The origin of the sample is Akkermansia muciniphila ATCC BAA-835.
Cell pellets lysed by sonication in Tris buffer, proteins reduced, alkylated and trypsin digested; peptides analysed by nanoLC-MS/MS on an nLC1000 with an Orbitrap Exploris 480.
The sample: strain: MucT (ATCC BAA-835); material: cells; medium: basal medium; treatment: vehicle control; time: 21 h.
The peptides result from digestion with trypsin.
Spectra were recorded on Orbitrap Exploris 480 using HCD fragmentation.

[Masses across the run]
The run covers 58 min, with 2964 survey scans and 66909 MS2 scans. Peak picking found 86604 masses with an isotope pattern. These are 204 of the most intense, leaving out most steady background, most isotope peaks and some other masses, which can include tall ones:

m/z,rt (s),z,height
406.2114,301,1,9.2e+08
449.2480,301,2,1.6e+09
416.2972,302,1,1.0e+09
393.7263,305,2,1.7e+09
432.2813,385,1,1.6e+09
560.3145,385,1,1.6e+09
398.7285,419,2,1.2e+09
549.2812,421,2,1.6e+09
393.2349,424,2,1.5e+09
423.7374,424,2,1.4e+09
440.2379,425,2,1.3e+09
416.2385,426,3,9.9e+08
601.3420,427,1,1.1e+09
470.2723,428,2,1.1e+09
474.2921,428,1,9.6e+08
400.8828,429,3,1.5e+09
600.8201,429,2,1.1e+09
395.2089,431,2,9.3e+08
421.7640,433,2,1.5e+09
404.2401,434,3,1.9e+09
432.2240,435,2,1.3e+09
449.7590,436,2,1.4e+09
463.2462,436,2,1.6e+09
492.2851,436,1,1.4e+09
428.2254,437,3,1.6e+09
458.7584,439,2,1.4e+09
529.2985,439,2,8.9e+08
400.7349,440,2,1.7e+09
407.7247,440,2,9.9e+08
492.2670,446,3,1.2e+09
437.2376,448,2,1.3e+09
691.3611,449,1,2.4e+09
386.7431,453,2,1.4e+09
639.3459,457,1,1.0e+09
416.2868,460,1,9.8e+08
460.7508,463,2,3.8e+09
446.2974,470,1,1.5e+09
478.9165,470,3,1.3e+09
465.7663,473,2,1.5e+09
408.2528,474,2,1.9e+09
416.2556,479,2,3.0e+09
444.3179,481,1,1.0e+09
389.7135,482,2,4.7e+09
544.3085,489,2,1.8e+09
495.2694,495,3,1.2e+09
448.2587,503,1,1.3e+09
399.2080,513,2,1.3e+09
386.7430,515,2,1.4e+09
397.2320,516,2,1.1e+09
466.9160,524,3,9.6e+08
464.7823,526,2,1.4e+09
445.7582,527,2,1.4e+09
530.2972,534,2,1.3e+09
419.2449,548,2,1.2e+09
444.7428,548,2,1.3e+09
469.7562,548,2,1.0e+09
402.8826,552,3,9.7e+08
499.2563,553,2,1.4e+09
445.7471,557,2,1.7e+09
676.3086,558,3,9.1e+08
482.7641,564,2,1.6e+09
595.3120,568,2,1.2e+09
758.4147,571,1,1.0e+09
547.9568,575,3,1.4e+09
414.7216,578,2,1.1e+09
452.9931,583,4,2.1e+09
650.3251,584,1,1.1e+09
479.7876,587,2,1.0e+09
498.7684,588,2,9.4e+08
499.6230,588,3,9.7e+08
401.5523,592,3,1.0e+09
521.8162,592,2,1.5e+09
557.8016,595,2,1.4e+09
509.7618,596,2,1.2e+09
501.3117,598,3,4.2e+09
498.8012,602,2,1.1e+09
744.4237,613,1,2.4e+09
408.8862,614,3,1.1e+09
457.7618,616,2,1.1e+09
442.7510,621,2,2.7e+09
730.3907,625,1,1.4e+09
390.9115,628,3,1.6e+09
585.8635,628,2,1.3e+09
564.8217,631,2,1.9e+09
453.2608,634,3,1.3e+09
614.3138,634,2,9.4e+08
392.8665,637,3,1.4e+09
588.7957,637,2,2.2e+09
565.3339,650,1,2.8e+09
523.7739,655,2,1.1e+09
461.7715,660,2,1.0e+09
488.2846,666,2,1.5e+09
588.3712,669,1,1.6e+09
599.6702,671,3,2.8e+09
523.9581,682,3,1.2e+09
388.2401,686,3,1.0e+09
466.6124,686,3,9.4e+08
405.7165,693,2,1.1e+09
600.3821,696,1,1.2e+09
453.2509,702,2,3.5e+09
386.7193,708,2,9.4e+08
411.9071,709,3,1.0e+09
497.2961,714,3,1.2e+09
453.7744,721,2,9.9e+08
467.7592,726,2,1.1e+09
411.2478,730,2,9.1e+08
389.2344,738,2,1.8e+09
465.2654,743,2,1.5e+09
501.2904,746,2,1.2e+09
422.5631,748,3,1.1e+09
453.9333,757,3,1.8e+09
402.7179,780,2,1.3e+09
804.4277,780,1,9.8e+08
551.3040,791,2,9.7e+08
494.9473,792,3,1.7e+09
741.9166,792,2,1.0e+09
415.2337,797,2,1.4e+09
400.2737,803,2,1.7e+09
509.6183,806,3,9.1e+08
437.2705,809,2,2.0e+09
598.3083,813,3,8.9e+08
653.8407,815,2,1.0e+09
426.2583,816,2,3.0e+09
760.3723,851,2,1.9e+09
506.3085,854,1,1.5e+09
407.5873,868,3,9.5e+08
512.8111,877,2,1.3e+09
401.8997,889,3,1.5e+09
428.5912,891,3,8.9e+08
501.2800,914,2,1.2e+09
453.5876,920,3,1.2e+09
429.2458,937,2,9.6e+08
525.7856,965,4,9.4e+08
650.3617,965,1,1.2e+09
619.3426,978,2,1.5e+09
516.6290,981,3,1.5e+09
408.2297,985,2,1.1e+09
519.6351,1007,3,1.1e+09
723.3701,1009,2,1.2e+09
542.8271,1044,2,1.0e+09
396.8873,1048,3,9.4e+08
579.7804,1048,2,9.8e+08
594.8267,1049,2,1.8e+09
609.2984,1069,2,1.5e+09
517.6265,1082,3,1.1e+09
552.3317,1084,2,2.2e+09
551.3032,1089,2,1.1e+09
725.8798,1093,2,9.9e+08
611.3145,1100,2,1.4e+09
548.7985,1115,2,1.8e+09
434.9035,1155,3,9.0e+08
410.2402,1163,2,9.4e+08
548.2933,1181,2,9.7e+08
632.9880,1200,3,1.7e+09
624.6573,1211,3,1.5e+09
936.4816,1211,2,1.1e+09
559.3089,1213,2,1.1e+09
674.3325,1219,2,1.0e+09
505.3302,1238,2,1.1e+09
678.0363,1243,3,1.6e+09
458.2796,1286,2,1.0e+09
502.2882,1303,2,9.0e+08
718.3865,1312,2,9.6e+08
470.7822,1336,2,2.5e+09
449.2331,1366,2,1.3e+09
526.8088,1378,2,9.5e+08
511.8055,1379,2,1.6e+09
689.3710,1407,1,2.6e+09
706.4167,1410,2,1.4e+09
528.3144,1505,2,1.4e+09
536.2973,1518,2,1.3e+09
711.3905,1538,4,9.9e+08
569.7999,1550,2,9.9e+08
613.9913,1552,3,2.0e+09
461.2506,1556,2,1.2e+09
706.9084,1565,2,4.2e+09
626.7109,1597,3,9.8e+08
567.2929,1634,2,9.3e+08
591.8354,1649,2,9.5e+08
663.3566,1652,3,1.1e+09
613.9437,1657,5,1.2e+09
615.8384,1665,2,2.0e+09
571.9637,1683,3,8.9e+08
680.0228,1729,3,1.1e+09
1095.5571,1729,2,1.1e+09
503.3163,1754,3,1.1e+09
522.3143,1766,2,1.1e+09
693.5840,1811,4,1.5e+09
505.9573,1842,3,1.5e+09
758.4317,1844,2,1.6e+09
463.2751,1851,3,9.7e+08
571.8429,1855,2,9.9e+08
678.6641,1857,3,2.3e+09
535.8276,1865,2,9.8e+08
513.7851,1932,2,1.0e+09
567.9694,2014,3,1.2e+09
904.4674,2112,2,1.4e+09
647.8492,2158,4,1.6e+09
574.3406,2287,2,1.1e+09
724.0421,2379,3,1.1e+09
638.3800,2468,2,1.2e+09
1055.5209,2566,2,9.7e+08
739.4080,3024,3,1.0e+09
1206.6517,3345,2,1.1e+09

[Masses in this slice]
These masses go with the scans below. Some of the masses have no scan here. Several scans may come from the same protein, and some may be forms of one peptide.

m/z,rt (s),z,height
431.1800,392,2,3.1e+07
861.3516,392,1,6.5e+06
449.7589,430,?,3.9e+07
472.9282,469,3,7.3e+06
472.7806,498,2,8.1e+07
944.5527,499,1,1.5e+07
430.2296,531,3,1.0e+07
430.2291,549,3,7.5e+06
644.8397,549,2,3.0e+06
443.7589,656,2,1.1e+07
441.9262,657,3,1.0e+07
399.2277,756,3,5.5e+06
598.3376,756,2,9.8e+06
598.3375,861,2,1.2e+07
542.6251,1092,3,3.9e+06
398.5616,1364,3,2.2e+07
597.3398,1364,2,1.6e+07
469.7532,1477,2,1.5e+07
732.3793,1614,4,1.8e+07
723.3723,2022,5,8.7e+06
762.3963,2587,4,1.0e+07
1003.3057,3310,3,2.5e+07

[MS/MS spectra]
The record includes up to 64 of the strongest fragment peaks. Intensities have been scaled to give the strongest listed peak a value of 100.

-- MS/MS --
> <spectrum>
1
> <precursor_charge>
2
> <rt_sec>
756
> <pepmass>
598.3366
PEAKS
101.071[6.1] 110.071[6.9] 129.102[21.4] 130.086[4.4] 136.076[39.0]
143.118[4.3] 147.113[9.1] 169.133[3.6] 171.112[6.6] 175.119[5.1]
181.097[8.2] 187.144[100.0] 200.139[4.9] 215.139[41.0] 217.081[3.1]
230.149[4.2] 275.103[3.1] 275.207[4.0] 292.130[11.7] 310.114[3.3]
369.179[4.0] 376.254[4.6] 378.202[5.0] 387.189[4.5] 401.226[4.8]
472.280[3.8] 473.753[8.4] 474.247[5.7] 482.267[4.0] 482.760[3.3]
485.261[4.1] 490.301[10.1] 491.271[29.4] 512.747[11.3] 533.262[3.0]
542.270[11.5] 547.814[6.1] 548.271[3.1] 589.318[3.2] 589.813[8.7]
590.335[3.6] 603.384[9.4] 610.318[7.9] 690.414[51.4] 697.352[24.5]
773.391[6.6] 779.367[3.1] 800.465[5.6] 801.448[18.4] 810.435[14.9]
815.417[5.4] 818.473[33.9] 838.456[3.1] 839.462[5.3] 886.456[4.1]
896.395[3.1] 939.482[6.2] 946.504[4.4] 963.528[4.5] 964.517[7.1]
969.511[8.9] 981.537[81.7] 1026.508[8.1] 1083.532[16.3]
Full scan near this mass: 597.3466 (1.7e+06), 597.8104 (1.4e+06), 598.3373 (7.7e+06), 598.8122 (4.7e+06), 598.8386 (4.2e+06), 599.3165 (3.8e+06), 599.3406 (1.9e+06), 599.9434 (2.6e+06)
Peak annotations: 147.113 [y1], 275.207 [y2], 376.254 [y3], 490.301 [y4], 603.384 [y5], 690.414 [y6], 818.473 [y7], 981.537 [y8], 491.271 [y8++], 547.814 [y9++], 215.139 [b2], 378.202 [b3], 129.102 [y1-H2O], 130.086 [y1-NH3], 800.465 [y7-H2O], 801.448 [y7-NH3], 401.226 [y7-NH3++], 963.528 [y8-H2O], 964.517 [y8-NH3], 482.267 [y8-H2O++], 482.760 [y8-NH3++], 187.144 [a2], 230.149 [int TK], 292.130 [int YQ], 101.071 [imm(Q)], 136.076 [imm(Y)]
Peptide call: TLYQSINTKK (high)
From: Rad50/SbcC-type AAA domain-containing protein (Amuc_0328, B2UMW2)
Probable co-eluting peptide: LGSELSGYKDK, charge 2, m/z 598.81; its peaks: 171.112 [b2], 387.189 [b4], 610.318 [y5], 697.352 [y6], 810.435 [y7], 939.482 [y8], 1026.508 [y9], 1083.532 [y10]

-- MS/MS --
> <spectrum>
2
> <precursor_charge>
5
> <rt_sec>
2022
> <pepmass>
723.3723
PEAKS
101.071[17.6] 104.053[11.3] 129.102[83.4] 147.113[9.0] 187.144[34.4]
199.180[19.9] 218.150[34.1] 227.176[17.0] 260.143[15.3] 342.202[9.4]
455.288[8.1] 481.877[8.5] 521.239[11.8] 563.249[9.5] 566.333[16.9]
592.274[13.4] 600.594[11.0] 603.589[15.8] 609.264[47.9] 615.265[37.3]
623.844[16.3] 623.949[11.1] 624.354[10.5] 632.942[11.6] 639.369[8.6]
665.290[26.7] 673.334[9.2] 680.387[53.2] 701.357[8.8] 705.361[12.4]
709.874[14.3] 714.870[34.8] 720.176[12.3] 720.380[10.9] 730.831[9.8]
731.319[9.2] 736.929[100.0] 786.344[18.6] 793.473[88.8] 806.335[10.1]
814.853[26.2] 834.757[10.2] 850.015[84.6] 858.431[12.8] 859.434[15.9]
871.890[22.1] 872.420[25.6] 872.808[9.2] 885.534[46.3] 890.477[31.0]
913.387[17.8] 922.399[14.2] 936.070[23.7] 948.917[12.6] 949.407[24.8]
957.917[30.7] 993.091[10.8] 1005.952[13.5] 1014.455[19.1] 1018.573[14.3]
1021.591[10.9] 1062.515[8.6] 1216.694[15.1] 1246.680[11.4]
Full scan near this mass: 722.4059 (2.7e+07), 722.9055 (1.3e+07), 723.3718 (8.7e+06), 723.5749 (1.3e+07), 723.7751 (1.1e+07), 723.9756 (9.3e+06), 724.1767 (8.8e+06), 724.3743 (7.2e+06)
Peak annotations: 147.113 [y1], 218.150 [y2], 521.239 [y5], 592.274 [y6], 705.361 [y7], 890.477 [y9], 1018.573 [y10], 566.333 [y11++], 1246.680 [y12], 623.844 [y12++], 680.387 [y13++], 736.929 [y14++], 793.473 [y15++], 850.015 [y16++], 885.534 [y17++], 1021.591 [y20++], 260.143 [b2], 563.249 [b5], 665.290 [b13++], 481.877 [b14+++], 786.344 [b15++], 814.853 [b16++], 922.399 [b18++], 615.265 [b18+++], 957.917 [b19++], 1014.455 [b20++], 129.102 [y1-H2O], 806.335 [b16-NH3++], 913.387 [b18-H2O++], 948.917 [b19-H2O++], 949.407 [b19-NH3++], 1005.952 [b20-NH3++], 199.180 [int LI-CO], 227.176 [int LI], 342.202 [int LID], 455.288 [int ILID], 101.071 [imm(Q)], 104.053 [imm(M)]
Peptide call: MKDTSPSADHSTANQGNTALILIDLKGKLAGMDAK (high)
From: Rad50/SbcC-type AAA domain-containing protein (Amuc_0328, B2UMW2)

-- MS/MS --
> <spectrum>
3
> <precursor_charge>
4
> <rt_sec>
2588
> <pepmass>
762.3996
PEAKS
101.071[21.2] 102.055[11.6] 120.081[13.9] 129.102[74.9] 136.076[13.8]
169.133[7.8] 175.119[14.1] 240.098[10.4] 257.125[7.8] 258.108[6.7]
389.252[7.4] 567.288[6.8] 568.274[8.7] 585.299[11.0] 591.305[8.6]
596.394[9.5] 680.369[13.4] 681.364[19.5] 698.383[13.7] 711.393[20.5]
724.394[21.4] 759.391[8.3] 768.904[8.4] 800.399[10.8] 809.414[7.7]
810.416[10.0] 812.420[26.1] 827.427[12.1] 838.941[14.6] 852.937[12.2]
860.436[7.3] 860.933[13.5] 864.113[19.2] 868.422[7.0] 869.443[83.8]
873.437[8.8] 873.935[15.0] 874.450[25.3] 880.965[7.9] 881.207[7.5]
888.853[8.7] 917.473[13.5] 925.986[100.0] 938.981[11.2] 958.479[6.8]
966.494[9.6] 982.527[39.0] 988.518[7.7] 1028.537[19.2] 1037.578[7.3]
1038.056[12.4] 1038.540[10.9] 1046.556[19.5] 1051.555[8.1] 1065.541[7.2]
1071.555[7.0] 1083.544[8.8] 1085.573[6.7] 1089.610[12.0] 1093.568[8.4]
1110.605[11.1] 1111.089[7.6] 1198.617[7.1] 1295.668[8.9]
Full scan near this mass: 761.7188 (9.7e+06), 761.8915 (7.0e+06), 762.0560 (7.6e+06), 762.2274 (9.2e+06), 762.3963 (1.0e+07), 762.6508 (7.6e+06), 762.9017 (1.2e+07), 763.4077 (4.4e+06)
Peak annotations: 175.119 [y1], 711.393 [y11++], 768.904 [y12++], 812.420 [y13++], 869.443 [y14++], 925.986 [y15++], 982.527 [y16++], 1046.556 [y17++], 585.299 [b5], 698.383 [b6], 827.427 [b7], 1083.544 [b9], 860.436 [y14-H2O++], 860.933 [y14-NH3++], 917.473 [y15-NH3++], 567.288 [b5-H2O], 568.274 [b5-NH3], 680.369 [b6-H2O], 681.364 [b6-NH3], 809.414 [b7-H2O], 1065.541 [b9-H2O], 101.071 [a1], 240.098 [int EQ-H2O], 257.125 [int QQ], 258.108 [int EQ], 102.055 [imm(E)], 120.081 [imm(F)]
Peptide call: QTIQNIEQQIINSDTEFTKIELERR (fairly high)
From: Rad50/SbcC-type AAA domain-containing protein (Amuc_0328, B2UMW2)

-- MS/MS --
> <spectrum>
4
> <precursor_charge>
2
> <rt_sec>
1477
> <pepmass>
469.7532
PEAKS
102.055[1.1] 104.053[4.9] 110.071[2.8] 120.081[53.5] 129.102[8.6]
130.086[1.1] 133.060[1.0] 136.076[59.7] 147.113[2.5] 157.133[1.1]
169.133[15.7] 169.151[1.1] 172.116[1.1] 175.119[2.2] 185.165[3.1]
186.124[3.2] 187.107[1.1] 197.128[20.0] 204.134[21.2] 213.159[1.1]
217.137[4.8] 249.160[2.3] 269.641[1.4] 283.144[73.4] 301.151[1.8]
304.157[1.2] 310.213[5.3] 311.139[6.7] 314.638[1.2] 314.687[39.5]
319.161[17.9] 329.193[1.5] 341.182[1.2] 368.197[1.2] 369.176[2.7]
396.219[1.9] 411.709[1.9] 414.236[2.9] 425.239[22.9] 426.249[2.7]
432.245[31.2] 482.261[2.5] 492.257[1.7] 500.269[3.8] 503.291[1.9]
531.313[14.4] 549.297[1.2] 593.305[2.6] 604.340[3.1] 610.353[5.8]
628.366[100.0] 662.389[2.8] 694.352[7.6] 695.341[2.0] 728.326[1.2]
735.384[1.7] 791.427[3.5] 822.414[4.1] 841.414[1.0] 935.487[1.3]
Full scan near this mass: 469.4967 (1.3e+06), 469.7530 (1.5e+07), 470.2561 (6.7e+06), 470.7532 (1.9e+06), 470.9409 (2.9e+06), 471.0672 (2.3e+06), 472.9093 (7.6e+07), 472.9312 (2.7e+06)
Peak annotations: 147.113 [y1], 204.134 [y2], 319.161 [y3], 432.245 [y4], 531.313 [y5], 628.366 [y6], 314.687 [y6++], 791.427 [y7], 396.219 [y7++], 311.139 [b2], 129.102 [y1-H2O], 130.086 [y1-NH3], 186.124 [y2-H2O], 187.107 [y2-NH3], 301.151 [y3-H2O], 414.236 [y4-H2O], 610.353 [y6-H2O], 283.144 [a2], 169.133 [int PV-CO], 185.165 [int VI-CO], 197.128 [int PV], 213.159 [int VI], 310.213 [int PVI], 425.239 [int PVID], 482.261 [int PVIDG], 120.081 [imm(F)], 136.076 [imm(Y)]
Peptide call: FYPVIDGK (high)
From: Rad50/SbcC-type AAA domain-containing protein (Amuc_0328, B2UMW2)
Probable co-eluting peptide: MKHMEAIVLSMTAKER, charge 4, m/z 469.50; its peaks: 175.119 [y1], 503.291 [y4], 604.340 [y5], 728.326 [b6], 735.384 [y6], 822.414 [y7]

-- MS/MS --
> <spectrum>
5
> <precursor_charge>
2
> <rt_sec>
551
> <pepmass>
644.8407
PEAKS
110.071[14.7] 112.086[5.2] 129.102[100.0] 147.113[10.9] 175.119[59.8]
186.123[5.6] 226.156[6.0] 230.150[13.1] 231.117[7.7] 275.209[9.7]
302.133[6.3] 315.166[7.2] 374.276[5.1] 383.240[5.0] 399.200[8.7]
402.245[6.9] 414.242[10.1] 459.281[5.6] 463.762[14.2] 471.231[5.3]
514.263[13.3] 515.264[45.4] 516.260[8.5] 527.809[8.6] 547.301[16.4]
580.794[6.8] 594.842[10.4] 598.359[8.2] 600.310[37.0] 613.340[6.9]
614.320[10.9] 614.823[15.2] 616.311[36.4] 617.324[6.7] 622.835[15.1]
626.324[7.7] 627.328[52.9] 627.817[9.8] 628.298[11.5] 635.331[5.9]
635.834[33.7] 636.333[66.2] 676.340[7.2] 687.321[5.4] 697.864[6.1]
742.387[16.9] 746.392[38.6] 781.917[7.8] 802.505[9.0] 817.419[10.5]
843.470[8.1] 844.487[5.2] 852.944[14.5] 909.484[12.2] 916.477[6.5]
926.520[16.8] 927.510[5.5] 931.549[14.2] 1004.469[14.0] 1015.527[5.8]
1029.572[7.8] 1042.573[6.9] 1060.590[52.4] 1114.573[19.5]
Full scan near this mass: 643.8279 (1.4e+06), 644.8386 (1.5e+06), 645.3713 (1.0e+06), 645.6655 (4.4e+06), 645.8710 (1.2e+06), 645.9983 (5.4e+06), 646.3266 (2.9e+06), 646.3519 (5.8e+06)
Peak annotations: 175.119 [y1], 613.340 [y5], 742.387 [y6], 1004.469 [y8], 580.794 [y9++], 547.301 [b4], 676.340 [b5], 1114.573 [b9], 635.834 [p-H2O++], 636.333 [p-NH3++], 110.071 [imm(H)], 112.086 [imm(R-NH3)]
Peptide call: KRFDEISTHR (high)
From: Rad50/SbcC-type AAA domain-containing protein (Amuc_0328, B2UMW2)

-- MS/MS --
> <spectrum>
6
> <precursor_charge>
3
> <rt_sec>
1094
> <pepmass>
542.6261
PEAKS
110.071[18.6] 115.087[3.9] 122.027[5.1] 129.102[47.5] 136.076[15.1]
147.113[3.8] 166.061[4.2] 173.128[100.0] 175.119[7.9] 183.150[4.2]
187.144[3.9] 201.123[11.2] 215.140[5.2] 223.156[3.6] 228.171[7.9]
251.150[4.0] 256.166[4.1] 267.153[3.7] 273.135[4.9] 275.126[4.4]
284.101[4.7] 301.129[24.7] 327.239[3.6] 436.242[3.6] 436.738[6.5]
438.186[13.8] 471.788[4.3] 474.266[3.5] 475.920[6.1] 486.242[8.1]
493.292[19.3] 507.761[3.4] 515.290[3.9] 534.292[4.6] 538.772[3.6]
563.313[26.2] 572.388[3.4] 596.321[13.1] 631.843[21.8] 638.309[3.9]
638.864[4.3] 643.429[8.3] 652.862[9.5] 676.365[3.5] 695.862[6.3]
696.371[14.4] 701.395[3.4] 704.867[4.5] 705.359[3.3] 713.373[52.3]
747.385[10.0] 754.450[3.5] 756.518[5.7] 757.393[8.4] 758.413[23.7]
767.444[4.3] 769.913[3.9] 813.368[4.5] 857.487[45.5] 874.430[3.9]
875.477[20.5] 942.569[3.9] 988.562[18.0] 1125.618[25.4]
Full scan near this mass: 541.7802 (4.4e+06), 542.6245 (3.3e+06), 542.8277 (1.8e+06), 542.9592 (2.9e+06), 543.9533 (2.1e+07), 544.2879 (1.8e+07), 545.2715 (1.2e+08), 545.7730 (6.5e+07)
Peak annotations: 122.027 [y1], 747.385 [y6], 875.477 [y7], 988.562 [y8], 1125.618 [y9], 563.313 [y9++], 631.843 [y10++], 713.373 [y11++], 475.920 [y11+++], 769.913 [y12++], 201.123 [b2], 638.309 [b5], 704.867 [y11-NH3++], 173.128 [a2], 223.156 [int HI-CO], 251.150 [int HI], 273.135 [int YH-CO], 275.126 [int HH], 301.129 [int YH], 438.186 [int YHH], 110.071 [imm(H)], 136.076 [imm(Y)]
Peptide call: SIYHHIKNRLELC (high)
From: Rad50/SbcC-type AAA domain-containing protein (Amuc_0328, B2UMW2)

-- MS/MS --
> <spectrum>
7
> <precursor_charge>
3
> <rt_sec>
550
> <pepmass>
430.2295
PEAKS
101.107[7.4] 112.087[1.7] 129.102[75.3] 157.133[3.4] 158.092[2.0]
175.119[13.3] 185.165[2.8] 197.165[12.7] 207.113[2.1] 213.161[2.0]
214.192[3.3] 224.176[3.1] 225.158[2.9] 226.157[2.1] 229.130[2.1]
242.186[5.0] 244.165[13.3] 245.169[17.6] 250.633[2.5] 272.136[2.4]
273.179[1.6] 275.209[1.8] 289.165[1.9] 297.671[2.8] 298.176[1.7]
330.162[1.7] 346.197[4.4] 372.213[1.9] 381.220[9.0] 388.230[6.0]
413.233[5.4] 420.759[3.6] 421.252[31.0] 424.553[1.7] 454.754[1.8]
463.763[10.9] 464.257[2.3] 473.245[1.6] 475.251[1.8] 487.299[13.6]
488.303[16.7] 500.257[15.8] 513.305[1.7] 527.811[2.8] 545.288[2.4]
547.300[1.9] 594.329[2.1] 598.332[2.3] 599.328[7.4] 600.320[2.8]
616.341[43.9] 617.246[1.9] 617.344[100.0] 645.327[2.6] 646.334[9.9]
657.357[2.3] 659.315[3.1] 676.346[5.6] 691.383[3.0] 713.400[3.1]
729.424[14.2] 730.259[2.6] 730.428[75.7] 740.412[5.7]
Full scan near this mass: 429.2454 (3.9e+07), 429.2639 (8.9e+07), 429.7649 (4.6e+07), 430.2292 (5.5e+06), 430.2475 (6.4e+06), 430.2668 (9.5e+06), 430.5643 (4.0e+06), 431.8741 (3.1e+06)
The same neutral mass as scan 5, in a different charge state and at about the same time. Recurring here: that scan's b4, b5 and y1.
Peak annotations: 175.119 [y1], 413.233 [y3], 207.113 [y3++], 500.257 [y4], 250.633 [y4++], 547.300 [b4], 676.346 [b5], 158.092 [y1-NH3], 659.315 [b5-NH3], 330.162 [b5-NH3++], 101.107 [a1], 424.553 [p-NH3+++], 112.087 [imm(R-NH3)]
Peptide call: KRFDEISTHR (fairly high)
From: Rad50/SbcC-type AAA domain-containing protein (Amuc_0328, B2UMW2)

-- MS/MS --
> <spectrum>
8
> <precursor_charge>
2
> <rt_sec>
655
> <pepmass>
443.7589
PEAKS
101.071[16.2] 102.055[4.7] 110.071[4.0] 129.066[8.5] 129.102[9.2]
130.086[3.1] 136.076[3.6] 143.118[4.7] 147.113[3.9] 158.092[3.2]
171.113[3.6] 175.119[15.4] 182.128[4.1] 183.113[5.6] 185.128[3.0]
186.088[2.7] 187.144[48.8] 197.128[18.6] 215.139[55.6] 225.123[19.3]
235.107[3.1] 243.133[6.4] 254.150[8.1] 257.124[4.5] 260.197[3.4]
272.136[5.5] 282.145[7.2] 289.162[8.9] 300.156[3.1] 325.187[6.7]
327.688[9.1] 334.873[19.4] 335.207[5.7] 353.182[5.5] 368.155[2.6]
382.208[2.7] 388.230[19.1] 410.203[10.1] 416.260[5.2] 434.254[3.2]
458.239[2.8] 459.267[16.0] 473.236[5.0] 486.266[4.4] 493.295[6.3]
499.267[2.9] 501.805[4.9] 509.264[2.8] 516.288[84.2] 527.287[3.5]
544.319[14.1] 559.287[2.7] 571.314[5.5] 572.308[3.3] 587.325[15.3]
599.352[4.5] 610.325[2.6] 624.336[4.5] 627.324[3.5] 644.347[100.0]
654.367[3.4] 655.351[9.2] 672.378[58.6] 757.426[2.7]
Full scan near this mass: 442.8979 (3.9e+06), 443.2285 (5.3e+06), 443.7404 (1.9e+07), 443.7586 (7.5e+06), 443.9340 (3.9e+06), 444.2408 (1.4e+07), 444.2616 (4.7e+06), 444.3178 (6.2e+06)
Peak annotations: 175.119 [y1], 416.260 [y3], 544.319 [y4], 672.378 [y5], 215.139 [b2], 158.092 [y1-NH3], 655.351 [y5-NH3], 197.128 [b2-H2O], 325.187 [b3-H2O], 187.144 [a2], 101.071 [imm(Q)]
Peptide call: TIQQQIR (high)
From: Rad50/SbcC-type AAA domain-containing protein (Amuc_0328, B2UMW2)
Probable co-eluting peptide: ELGAGAVNR, charge 2, m/z 443.74; its peaks: 243.133 [b2], 289.162 [y2], 300.156 [b3], 388.230 [y3], 459.267 [y4], 516.288 [y5], 587.325 [y6], 644.347 [y7], 757.426 [y8]

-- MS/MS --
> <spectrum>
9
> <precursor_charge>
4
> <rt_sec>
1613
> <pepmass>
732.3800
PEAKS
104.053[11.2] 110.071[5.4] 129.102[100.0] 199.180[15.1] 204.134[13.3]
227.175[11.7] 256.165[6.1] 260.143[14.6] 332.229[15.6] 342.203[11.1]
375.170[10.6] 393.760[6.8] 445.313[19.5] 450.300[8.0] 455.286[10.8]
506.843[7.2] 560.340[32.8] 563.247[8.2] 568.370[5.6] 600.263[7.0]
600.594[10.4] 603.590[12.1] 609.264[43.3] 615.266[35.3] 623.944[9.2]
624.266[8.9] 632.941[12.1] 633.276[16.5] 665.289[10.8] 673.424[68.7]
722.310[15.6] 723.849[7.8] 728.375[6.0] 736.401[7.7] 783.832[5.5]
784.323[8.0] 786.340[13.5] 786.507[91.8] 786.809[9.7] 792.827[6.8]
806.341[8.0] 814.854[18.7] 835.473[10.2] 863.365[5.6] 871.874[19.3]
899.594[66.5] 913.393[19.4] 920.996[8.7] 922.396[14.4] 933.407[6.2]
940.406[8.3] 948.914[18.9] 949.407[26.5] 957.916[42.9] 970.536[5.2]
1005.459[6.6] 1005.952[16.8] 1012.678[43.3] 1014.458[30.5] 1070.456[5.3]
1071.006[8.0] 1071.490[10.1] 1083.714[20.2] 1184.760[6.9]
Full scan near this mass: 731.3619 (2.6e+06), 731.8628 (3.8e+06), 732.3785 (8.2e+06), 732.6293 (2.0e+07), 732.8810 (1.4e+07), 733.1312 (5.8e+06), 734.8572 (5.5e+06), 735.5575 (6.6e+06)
Relative to scan 2, this peptide measures about 686.33 Da lighter. Recurring here: scan 2's b5, b13++, b15++, b16++, b18++, b18+++, b19++ and b20++. Shifted by that mass, divided by the ion's charge: that scan's y12 to 560.340 (y5 here), y14++ to 393.760 (y7++ here), y15++ to 450.300 (y8++ here), y16++ to 506.843 (y9++ here).
Peak annotations: 204.134 [y2], 332.229 [y3], 445.313 [y4], 560.340 [y5], 673.424 [y6], 786.507 [y7], 393.760 [y7++], 899.594 [y8], 450.300 [y8++], 1012.678 [y9], 506.843 [y9++], 1083.714 [y10], 1184.760 [y11], 260.143 [b2], 375.170 [b3], 563.247 [b5], 1070.456 [b10], 665.289 [b13++], 722.310 [b14++], 786.340 [b15++], 814.854 [b16++], 871.874 [b17++], 922.396 [b18++], 615.266 [b18+++], 957.916 [b19++], 1014.458 [b20++], 1071.006 [b21++], 129.102 [y1-H2O], 806.341 [b16-NH3++], 863.365 [b17-NH3++], 913.393 [b18-H2O++], 948.914 [b19-H2O++], 949.407 [b19-NH3++], 1005.459 [b20-H2O++], 1005.952 [b20-NH3++], 199.180 [int LI-CO], 227.175 [int LI], 342.203 [int LID], 455.286 [int ILID], 104.053 [imm(M)], 110.071 [imm(H)]
Peptide call: MKDTSPSADHSTANQGNTALILIDLKGK (high)
From: Rad50/SbcC-type AAA domain-containing protein (Amuc_0328, B2UMW2)

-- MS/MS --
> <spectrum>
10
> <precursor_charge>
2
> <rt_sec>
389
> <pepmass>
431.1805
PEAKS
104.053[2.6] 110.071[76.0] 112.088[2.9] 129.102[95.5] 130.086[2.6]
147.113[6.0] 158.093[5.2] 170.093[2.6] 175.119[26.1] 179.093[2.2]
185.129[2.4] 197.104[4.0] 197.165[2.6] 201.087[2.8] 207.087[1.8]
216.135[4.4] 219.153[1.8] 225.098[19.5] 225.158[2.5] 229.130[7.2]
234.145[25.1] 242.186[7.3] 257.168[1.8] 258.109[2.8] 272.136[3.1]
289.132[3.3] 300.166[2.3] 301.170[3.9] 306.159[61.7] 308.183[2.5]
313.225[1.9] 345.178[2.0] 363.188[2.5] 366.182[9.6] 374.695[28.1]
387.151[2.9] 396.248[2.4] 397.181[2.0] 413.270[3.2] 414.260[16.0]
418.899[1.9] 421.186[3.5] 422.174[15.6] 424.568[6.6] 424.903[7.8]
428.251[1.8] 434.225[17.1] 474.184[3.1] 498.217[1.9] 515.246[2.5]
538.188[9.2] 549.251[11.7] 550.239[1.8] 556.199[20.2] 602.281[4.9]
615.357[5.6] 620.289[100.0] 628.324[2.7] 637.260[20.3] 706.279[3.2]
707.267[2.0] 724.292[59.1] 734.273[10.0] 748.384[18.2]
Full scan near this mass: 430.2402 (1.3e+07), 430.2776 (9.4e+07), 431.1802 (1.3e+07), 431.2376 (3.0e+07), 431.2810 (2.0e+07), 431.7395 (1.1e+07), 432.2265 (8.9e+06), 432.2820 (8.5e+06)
Peak annotations: 175.119 [y1], 306.159 [y2], 421.186 [y3], 637.260 [y5], 724.292 [y6], 225.098 [b2], 556.199 [b5], 158.093 [y1-NH3], 289.132 [y2-NH3], 706.279 [y6-H2O], 707.267 [y6-NH3], 207.087 [b2-H2O], 538.188 [b5-H2O], 197.104 [a2], 422.174 [p-H2O++], 104.053 [imm(M)], 110.071 [imm(H)], 112.088 [imm(R-NH3)]
Peptide call: HSSEDMR (high)
From: Rad50/SbcC-type AAA domain-containing protein (Amuc_0328, B2UMW2)
Probable co-eluting peptide: LKADAESK, charge 2, m/z 431.24; its peaks: 147.113 [y1], 234.145 [y2], 242.186 [b2], 313.225 [b3], 363.188 [y3], 428.251 [b4], 434.225 [y4], 549.251 [y5], 620.289 [y6], 748.384 [y7]

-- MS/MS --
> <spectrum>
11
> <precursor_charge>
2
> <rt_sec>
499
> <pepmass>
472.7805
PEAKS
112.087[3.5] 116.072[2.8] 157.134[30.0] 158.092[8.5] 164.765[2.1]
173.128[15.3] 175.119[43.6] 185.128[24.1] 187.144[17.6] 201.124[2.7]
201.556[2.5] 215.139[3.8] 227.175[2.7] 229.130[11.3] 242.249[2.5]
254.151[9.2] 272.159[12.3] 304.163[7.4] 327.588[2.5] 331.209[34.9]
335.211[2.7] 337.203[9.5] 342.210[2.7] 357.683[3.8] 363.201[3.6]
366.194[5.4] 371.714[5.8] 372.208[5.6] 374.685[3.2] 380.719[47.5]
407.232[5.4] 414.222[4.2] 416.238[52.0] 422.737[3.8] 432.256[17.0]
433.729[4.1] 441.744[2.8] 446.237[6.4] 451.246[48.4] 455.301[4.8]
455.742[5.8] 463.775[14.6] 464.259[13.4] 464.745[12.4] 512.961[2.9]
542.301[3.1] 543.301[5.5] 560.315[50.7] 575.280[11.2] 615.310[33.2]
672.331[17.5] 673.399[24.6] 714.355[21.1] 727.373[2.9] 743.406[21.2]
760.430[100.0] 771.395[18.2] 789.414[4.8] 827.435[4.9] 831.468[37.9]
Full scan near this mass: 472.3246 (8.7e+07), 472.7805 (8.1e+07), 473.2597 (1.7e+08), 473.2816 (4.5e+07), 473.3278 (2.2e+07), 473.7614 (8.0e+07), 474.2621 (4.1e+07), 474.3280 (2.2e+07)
Peak annotations: 175.119 [y1], 304.163 [y2], 432.256 [y3], 560.315 [y4], 673.399 [y5], 337.203 [y5++], 760.430 [y6], 380.719 [y6++], 831.468 [y7], 416.238 [y7++], 185.128 [b2], 272.159 [b3], 158.092 [y1-NH3], 542.301 [y4-H2O], 743.406 [y6-NH3], 371.714 [y6-H2O++], 372.208 [y6-NH3++], 407.232 [y7-H2O++], 254.151 [b3-H2O], 157.134 [a2], 463.775 [p-H2O++], 173.128 [int SI-CO], 201.124 [int SI], 112.087 [imm(R-NH3)]
Peptide call: LASIQKER (high)
From: Rad50/SbcC-type AAA domain-containing protein (Amuc_0328, B2UMW2)
Probable co-eluting peptide: TLREDGVR, charge 2, m/z 473.26; its peaks: 215.139 [b2], 331.209 [y3], 446.237 [y4], 575.280 [y5], 615.310 [b5], 672.331 [b6], 771.395 [b7]

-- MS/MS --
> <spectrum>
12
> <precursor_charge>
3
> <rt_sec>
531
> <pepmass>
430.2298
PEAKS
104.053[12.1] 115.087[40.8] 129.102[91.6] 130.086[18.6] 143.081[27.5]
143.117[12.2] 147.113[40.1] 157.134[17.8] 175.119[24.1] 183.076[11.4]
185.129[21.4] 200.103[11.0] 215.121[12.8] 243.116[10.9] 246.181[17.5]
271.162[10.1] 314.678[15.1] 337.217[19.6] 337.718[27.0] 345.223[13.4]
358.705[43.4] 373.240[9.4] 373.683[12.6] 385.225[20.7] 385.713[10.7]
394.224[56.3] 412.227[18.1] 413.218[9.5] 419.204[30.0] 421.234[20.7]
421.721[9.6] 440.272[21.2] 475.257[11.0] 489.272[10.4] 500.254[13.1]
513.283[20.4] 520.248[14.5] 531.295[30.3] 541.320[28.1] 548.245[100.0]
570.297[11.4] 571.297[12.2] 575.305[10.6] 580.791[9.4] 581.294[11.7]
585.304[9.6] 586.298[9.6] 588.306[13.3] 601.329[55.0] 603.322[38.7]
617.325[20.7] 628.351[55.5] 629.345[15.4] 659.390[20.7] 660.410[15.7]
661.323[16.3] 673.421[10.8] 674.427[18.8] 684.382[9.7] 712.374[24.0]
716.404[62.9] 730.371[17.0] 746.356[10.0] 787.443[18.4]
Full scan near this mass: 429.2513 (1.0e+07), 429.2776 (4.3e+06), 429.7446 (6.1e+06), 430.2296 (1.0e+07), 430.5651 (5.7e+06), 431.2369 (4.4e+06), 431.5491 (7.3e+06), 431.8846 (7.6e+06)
Peak annotations: 147.113 [y1], 440.272 [y3], 541.320 [y4], 271.162 [y4++], 628.351 [y5], 314.678 [y5++], 419.204 [b3], 548.245 [b4], 661.323 [b5], 129.102 [y1-H2O], 130.086 [y1-NH3], 520.248 [a4]
Peptide call: RFDEISTHRK (high)
From: Rad50/SbcC-type AAA domain-containing protein (Amuc_0328, B2UMW2)

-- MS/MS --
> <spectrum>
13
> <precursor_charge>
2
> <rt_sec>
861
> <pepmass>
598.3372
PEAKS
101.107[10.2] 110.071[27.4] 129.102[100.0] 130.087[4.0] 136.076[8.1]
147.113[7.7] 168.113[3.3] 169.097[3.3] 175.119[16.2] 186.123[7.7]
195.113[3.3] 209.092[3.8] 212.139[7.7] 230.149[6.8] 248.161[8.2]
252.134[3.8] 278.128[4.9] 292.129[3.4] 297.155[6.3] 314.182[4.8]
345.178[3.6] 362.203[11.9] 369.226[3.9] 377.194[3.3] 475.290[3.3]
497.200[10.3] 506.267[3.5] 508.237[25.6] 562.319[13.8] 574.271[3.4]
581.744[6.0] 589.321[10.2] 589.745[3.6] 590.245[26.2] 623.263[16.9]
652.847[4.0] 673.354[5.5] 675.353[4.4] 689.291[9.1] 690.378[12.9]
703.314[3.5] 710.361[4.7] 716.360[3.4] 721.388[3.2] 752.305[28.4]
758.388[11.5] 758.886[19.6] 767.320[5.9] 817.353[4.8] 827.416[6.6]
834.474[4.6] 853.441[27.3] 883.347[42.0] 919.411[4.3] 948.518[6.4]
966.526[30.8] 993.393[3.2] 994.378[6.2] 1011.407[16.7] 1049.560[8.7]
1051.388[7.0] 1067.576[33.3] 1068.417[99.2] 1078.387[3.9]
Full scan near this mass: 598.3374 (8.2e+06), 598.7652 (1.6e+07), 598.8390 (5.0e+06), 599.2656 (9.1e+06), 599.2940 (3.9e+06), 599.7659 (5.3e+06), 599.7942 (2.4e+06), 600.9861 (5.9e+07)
Peak annotations: 147.113 [y1], 248.161 [y2], 362.203 [y3], 475.290 [y4], 562.319 [y5], 690.378 [y6], 853.441 [y7], 966.526 [y8], 1067.576 [y9], 230.149 [b2], 721.388 [b6], 834.474 [b7], 948.518 [b8], 1049.560 [b9], 129.102 [y1-H2O], 130.087 [y1-NH3], 345.178 [y3-NH3], 673.354 [y6-NH3], 212.139 [b2-H2O], 101.107 [a1], 136.076 [imm(Y)]
Peptide call: KTLYQSINTK (high)
From: Rad50/SbcC-type AAA domain-containing protein (Amuc_0328, B2UMW2)
Probable co-eluting peptide: KGQMEDMVCR, charge 2, m/z 598.77; its peaks: 175.119 [y1], 186.123 [b2], 278.128 [y2], 314.182 [b3], 377.194 [y3], 508.237 [y4], 623.263 [y5], 689.291 [b6], 752.305 [y6], 883.347 [y7], 1011.407 [y8]

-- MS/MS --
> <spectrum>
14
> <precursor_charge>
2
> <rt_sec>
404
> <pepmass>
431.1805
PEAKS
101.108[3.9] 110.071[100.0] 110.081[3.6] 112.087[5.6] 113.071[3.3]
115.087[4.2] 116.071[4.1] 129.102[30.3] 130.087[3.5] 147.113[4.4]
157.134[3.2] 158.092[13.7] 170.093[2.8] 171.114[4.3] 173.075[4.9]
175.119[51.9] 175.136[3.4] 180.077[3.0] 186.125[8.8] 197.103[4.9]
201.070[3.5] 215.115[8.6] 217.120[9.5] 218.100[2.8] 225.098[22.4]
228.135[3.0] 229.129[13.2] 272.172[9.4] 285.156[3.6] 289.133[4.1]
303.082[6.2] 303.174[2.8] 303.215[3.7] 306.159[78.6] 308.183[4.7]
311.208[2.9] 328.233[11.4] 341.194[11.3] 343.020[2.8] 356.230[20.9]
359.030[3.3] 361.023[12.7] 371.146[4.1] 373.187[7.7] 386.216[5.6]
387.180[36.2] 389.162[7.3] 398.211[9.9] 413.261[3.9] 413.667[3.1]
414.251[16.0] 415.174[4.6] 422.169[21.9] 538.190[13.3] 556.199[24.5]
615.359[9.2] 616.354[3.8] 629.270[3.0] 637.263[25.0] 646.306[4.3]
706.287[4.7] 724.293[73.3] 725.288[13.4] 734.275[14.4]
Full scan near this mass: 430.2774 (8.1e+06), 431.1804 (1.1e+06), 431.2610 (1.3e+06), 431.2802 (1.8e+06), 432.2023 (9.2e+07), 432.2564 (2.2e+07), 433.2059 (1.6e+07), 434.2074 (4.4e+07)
Same precursor as scan 10 and at about the same time. Shared peaks include scan 10's b2, b5, y1, y2, y5 and y6.
Peak annotations: 175.119 [y1], 306.159 [y2], 637.263 [y5], 724.293 [y6], 225.098 [b2], 556.199 [b5], 158.092 [y1-NH3], 289.133 [y2-NH3], 706.287 [y6-H2O], 538.190 [b5-H2O], 197.103 [a2], 422.169 [p-H2O++], 110.071 [imm(H)], 112.087 [imm(R-NH3)]
Peptide call: HSSEDMR (high)
From: Rad50/SbcC-type AAA domain-containing protein (Amuc_0328, B2UMW2)

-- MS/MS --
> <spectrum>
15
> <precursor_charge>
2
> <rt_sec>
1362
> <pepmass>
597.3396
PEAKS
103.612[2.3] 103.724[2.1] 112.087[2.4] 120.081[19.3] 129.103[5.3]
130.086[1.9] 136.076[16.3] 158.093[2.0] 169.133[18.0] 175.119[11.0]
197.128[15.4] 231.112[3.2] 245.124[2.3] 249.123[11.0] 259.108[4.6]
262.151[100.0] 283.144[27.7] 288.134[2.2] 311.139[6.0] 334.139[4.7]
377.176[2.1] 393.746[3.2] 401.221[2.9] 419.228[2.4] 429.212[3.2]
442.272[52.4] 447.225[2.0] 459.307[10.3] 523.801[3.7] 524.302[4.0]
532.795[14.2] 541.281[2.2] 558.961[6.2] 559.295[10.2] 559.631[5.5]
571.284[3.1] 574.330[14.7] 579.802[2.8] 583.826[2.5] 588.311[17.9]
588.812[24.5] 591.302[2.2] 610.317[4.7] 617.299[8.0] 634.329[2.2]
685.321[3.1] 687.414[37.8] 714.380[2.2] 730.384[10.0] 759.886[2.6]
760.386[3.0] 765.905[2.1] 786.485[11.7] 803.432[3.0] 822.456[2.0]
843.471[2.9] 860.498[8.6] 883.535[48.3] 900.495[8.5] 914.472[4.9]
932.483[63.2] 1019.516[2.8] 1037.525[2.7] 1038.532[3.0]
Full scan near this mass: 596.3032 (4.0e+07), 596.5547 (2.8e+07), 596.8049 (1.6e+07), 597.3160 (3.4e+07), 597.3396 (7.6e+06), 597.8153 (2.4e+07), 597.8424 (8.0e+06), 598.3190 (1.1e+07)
Compared with scan 4, this peptide measures about 255.17 Da heavier. Shared peaks include scan 4's b2. Shifted by that mass: that scan's y2 to 459.307 (y4 here), y3 to 574.330 (y5 here), y4 to 687.414 (y6 here), y5 to 786.485 (y7 here), y6 to 883.535 (y8 here).
Peak annotations: 175.119 [y1], 459.307 [y4], 574.330 [y5], 687.414 [y6], 786.485 [y7], 393.746 [y7++], 883.535 [y8], 442.272 [y8++], 523.801 [y9++], 311.139 [b2], 158.093 [y1-NH3], 283.144 [a2], 112.087 [imm(R-NH3)], 120.081 [imm(F)], 136.076 [imm(Y)], 524.302 [y9++ isotope]
Peptide call: FYPVIDGKVR (high)
From: Rad50/SbcC-type AAA domain-containing protein (Amuc_0328, B2UMW2)
Probable co-eluting peptide: EFGLLTRDSR, charge 2, m/z 597.32; its peaks: 262.151 [y2], 334.139 [b3], 377.176 [y3], 447.225 [b4], 634.329 [y5], 860.498 [y7], 932.483 [b8], 1019.516 [b9]

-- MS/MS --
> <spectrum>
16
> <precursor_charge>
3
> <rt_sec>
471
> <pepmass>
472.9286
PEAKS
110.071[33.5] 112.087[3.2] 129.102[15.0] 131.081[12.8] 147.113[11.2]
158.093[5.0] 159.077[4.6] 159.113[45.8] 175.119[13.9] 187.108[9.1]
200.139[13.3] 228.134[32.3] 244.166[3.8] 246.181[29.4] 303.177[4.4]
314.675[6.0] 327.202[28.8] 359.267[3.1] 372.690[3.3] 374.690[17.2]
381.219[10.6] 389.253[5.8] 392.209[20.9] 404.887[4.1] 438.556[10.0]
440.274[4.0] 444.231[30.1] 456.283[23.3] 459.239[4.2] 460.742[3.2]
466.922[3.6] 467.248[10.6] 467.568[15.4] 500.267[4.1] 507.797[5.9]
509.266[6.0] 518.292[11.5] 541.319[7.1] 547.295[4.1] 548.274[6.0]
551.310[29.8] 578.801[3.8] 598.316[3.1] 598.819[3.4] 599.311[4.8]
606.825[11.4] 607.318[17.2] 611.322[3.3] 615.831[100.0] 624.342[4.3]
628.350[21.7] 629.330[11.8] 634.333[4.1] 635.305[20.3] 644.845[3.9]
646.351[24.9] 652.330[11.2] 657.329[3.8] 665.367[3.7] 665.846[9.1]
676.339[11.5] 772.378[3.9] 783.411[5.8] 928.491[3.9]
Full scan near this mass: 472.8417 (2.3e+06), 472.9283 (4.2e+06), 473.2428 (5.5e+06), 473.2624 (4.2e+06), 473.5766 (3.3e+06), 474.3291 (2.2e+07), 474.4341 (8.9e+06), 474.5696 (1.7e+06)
Against scan 12, the neutral mass is about 128.10 Da heavier. Recurring here: scan 12's y1, y3, y4, y5 and y5++. Moved by the same mass: scan 12's b3 to 547.295 (b4 here), b4 to 676.339 (b5 here).
Peak annotations: 147.113 [y1], 440.274 [y3], 541.319 [y4], 628.350 [y5], 314.675 [y5++], 644.845 [y10++], 547.295 [b4], 676.339 [b5], 129.102 [y1-H2O], 611.322 [y5-NH3], 466.922 [p-H2O+++], 467.248 [p-NH3+++], 110.071 [imm(H)], 112.087 [imm(R-NH3)]
Peptide call: KRFDEISTHRK (fairly high)
From: Rad50/SbcC-type AAA domain-containing protein (Amuc_0328, B2UMW2)

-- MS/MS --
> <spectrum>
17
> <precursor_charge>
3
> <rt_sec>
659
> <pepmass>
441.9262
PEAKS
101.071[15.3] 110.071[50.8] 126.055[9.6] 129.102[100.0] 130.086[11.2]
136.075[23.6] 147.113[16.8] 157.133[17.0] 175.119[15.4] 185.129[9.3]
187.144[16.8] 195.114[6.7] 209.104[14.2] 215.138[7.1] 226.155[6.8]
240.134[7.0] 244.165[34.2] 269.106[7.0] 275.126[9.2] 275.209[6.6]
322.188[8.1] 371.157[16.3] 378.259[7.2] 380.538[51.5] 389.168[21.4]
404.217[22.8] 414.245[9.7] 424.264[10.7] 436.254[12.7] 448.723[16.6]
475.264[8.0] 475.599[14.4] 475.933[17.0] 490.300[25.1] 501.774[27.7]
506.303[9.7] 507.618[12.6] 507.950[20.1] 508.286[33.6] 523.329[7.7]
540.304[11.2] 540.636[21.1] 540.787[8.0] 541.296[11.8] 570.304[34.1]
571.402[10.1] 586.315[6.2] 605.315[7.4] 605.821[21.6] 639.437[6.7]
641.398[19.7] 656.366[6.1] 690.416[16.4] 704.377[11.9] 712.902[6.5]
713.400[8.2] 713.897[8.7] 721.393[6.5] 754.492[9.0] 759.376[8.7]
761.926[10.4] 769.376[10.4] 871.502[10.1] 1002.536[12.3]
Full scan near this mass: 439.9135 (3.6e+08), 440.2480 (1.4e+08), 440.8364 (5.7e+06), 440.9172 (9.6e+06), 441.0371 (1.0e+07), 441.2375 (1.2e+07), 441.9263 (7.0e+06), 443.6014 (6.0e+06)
Against scan 13, this peptide measures about 128.10 Da heavier. Recurring here: that scan's b6 and y1. Shifted by that mass: that scan's y3 to 490.300 (y4 here), y5 to 690.416 (y6 here).
Peak annotations: 147.113 [y1], 275.209 [y2], 490.300 [y4], 690.416 [y6], 506.303 [b4], 721.393 [b6], 129.102 [y1-H2O], 130.086 [y1-NH3], 436.254 [p-NH3+++], 101.071 [imm(Q)], 136.075 [imm(Y)]
Peptide call: KTLYQSINTKK (fairly high)
From: Rad50/SbcC-type AAA domain-containing protein (Amuc_0328, B2UMW2)

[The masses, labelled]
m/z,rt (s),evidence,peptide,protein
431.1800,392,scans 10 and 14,HSSEDMR,Rad50/SbcC-type AAA domain-containing protein (B2UMW2)
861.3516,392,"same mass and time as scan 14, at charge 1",HSSEDMR,Rad50/SbcC-type AAA domain-containing protein (B2UMW2)
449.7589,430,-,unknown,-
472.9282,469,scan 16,KRFDEISTHRK,Rad50/SbcC-type AAA domain-containing protein (B2UMW2)
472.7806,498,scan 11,LASIQKER,Rad50/SbcC-type AAA domain-containing protein (B2UMW2)
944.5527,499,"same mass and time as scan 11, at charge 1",LASIQKER,Rad50/SbcC-type AAA domain-containing protein (B2UMW2)
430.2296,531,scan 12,RFDEISTHRK,Rad50/SbcC-type AAA domain-containing protein (B2UMW2)
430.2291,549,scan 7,KRFDEISTHR,Rad50/SbcC-type AAA domain-containing protein (B2UMW2)
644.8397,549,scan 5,KRFDEISTHR,Rad50/SbcC-type AAA domain-containing protein (B2UMW2)
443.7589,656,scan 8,TIQQQIR,Rad50/SbcC-type AAA domain-containing protein (B2UMW2)
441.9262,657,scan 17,KTLYQSINTKK,Rad50/SbcC-type AAA domain-containing protein (B2UMW2)
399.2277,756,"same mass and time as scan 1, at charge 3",TLYQSINTKK,Rad50/SbcC-type AAA domain-containing protein (B2UMW2)
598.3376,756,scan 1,TLYQSINTKK,Rad50/SbcC-type AAA domain-containing protein (B2UMW2)
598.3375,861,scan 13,KTLYQSINTK,Rad50/SbcC-type AAA domain-containing protein (B2UMW2)
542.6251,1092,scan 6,SIYHHIKNRLELC,Rad50/SbcC-type AAA domain-containing protein (B2UMW2)
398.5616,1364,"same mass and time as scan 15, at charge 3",FYPVIDGKVR,Rad50/SbcC-type AAA domain-containing protein (B2UMW2)
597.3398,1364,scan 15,FYPVIDGKVR,Rad50/SbcC-type AAA domain-containing protein (B2UMW2)
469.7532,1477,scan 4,FYPVIDGK,Rad50/SbcC-type AAA domain-containing protein (B2UMW2)
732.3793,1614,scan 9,MKDTSPSADHSTANQGNTALILIDLKGK,Rad50/SbcC-type AAA domain-containing protein (B2UMW2)
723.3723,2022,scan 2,MKDTSPSADHSTANQGNTALILIDLKGKLAGMDAK,Rad50/SbcC-type AAA domain-containing protein (B2UMW2)
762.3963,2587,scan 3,QTIQNIEQQIINSDTEFTKIELERR,Rad50/SbcC-type AAA domain-containing protein (B2UMW2)
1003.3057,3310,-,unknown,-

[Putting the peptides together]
- Scans 1, 2, 3, 4, 5, 6, 7, 8, 9, 10, 11, 12, 13, 14, 15, 16 and 17: 15 peptides of Rad50/SbcC-type AAA domain-containing protein (Amuc_0328, B2UMW2). These scans cover residues 238-244, 253-295, 395-447, 540-549 and 659-671 of its 671 residues.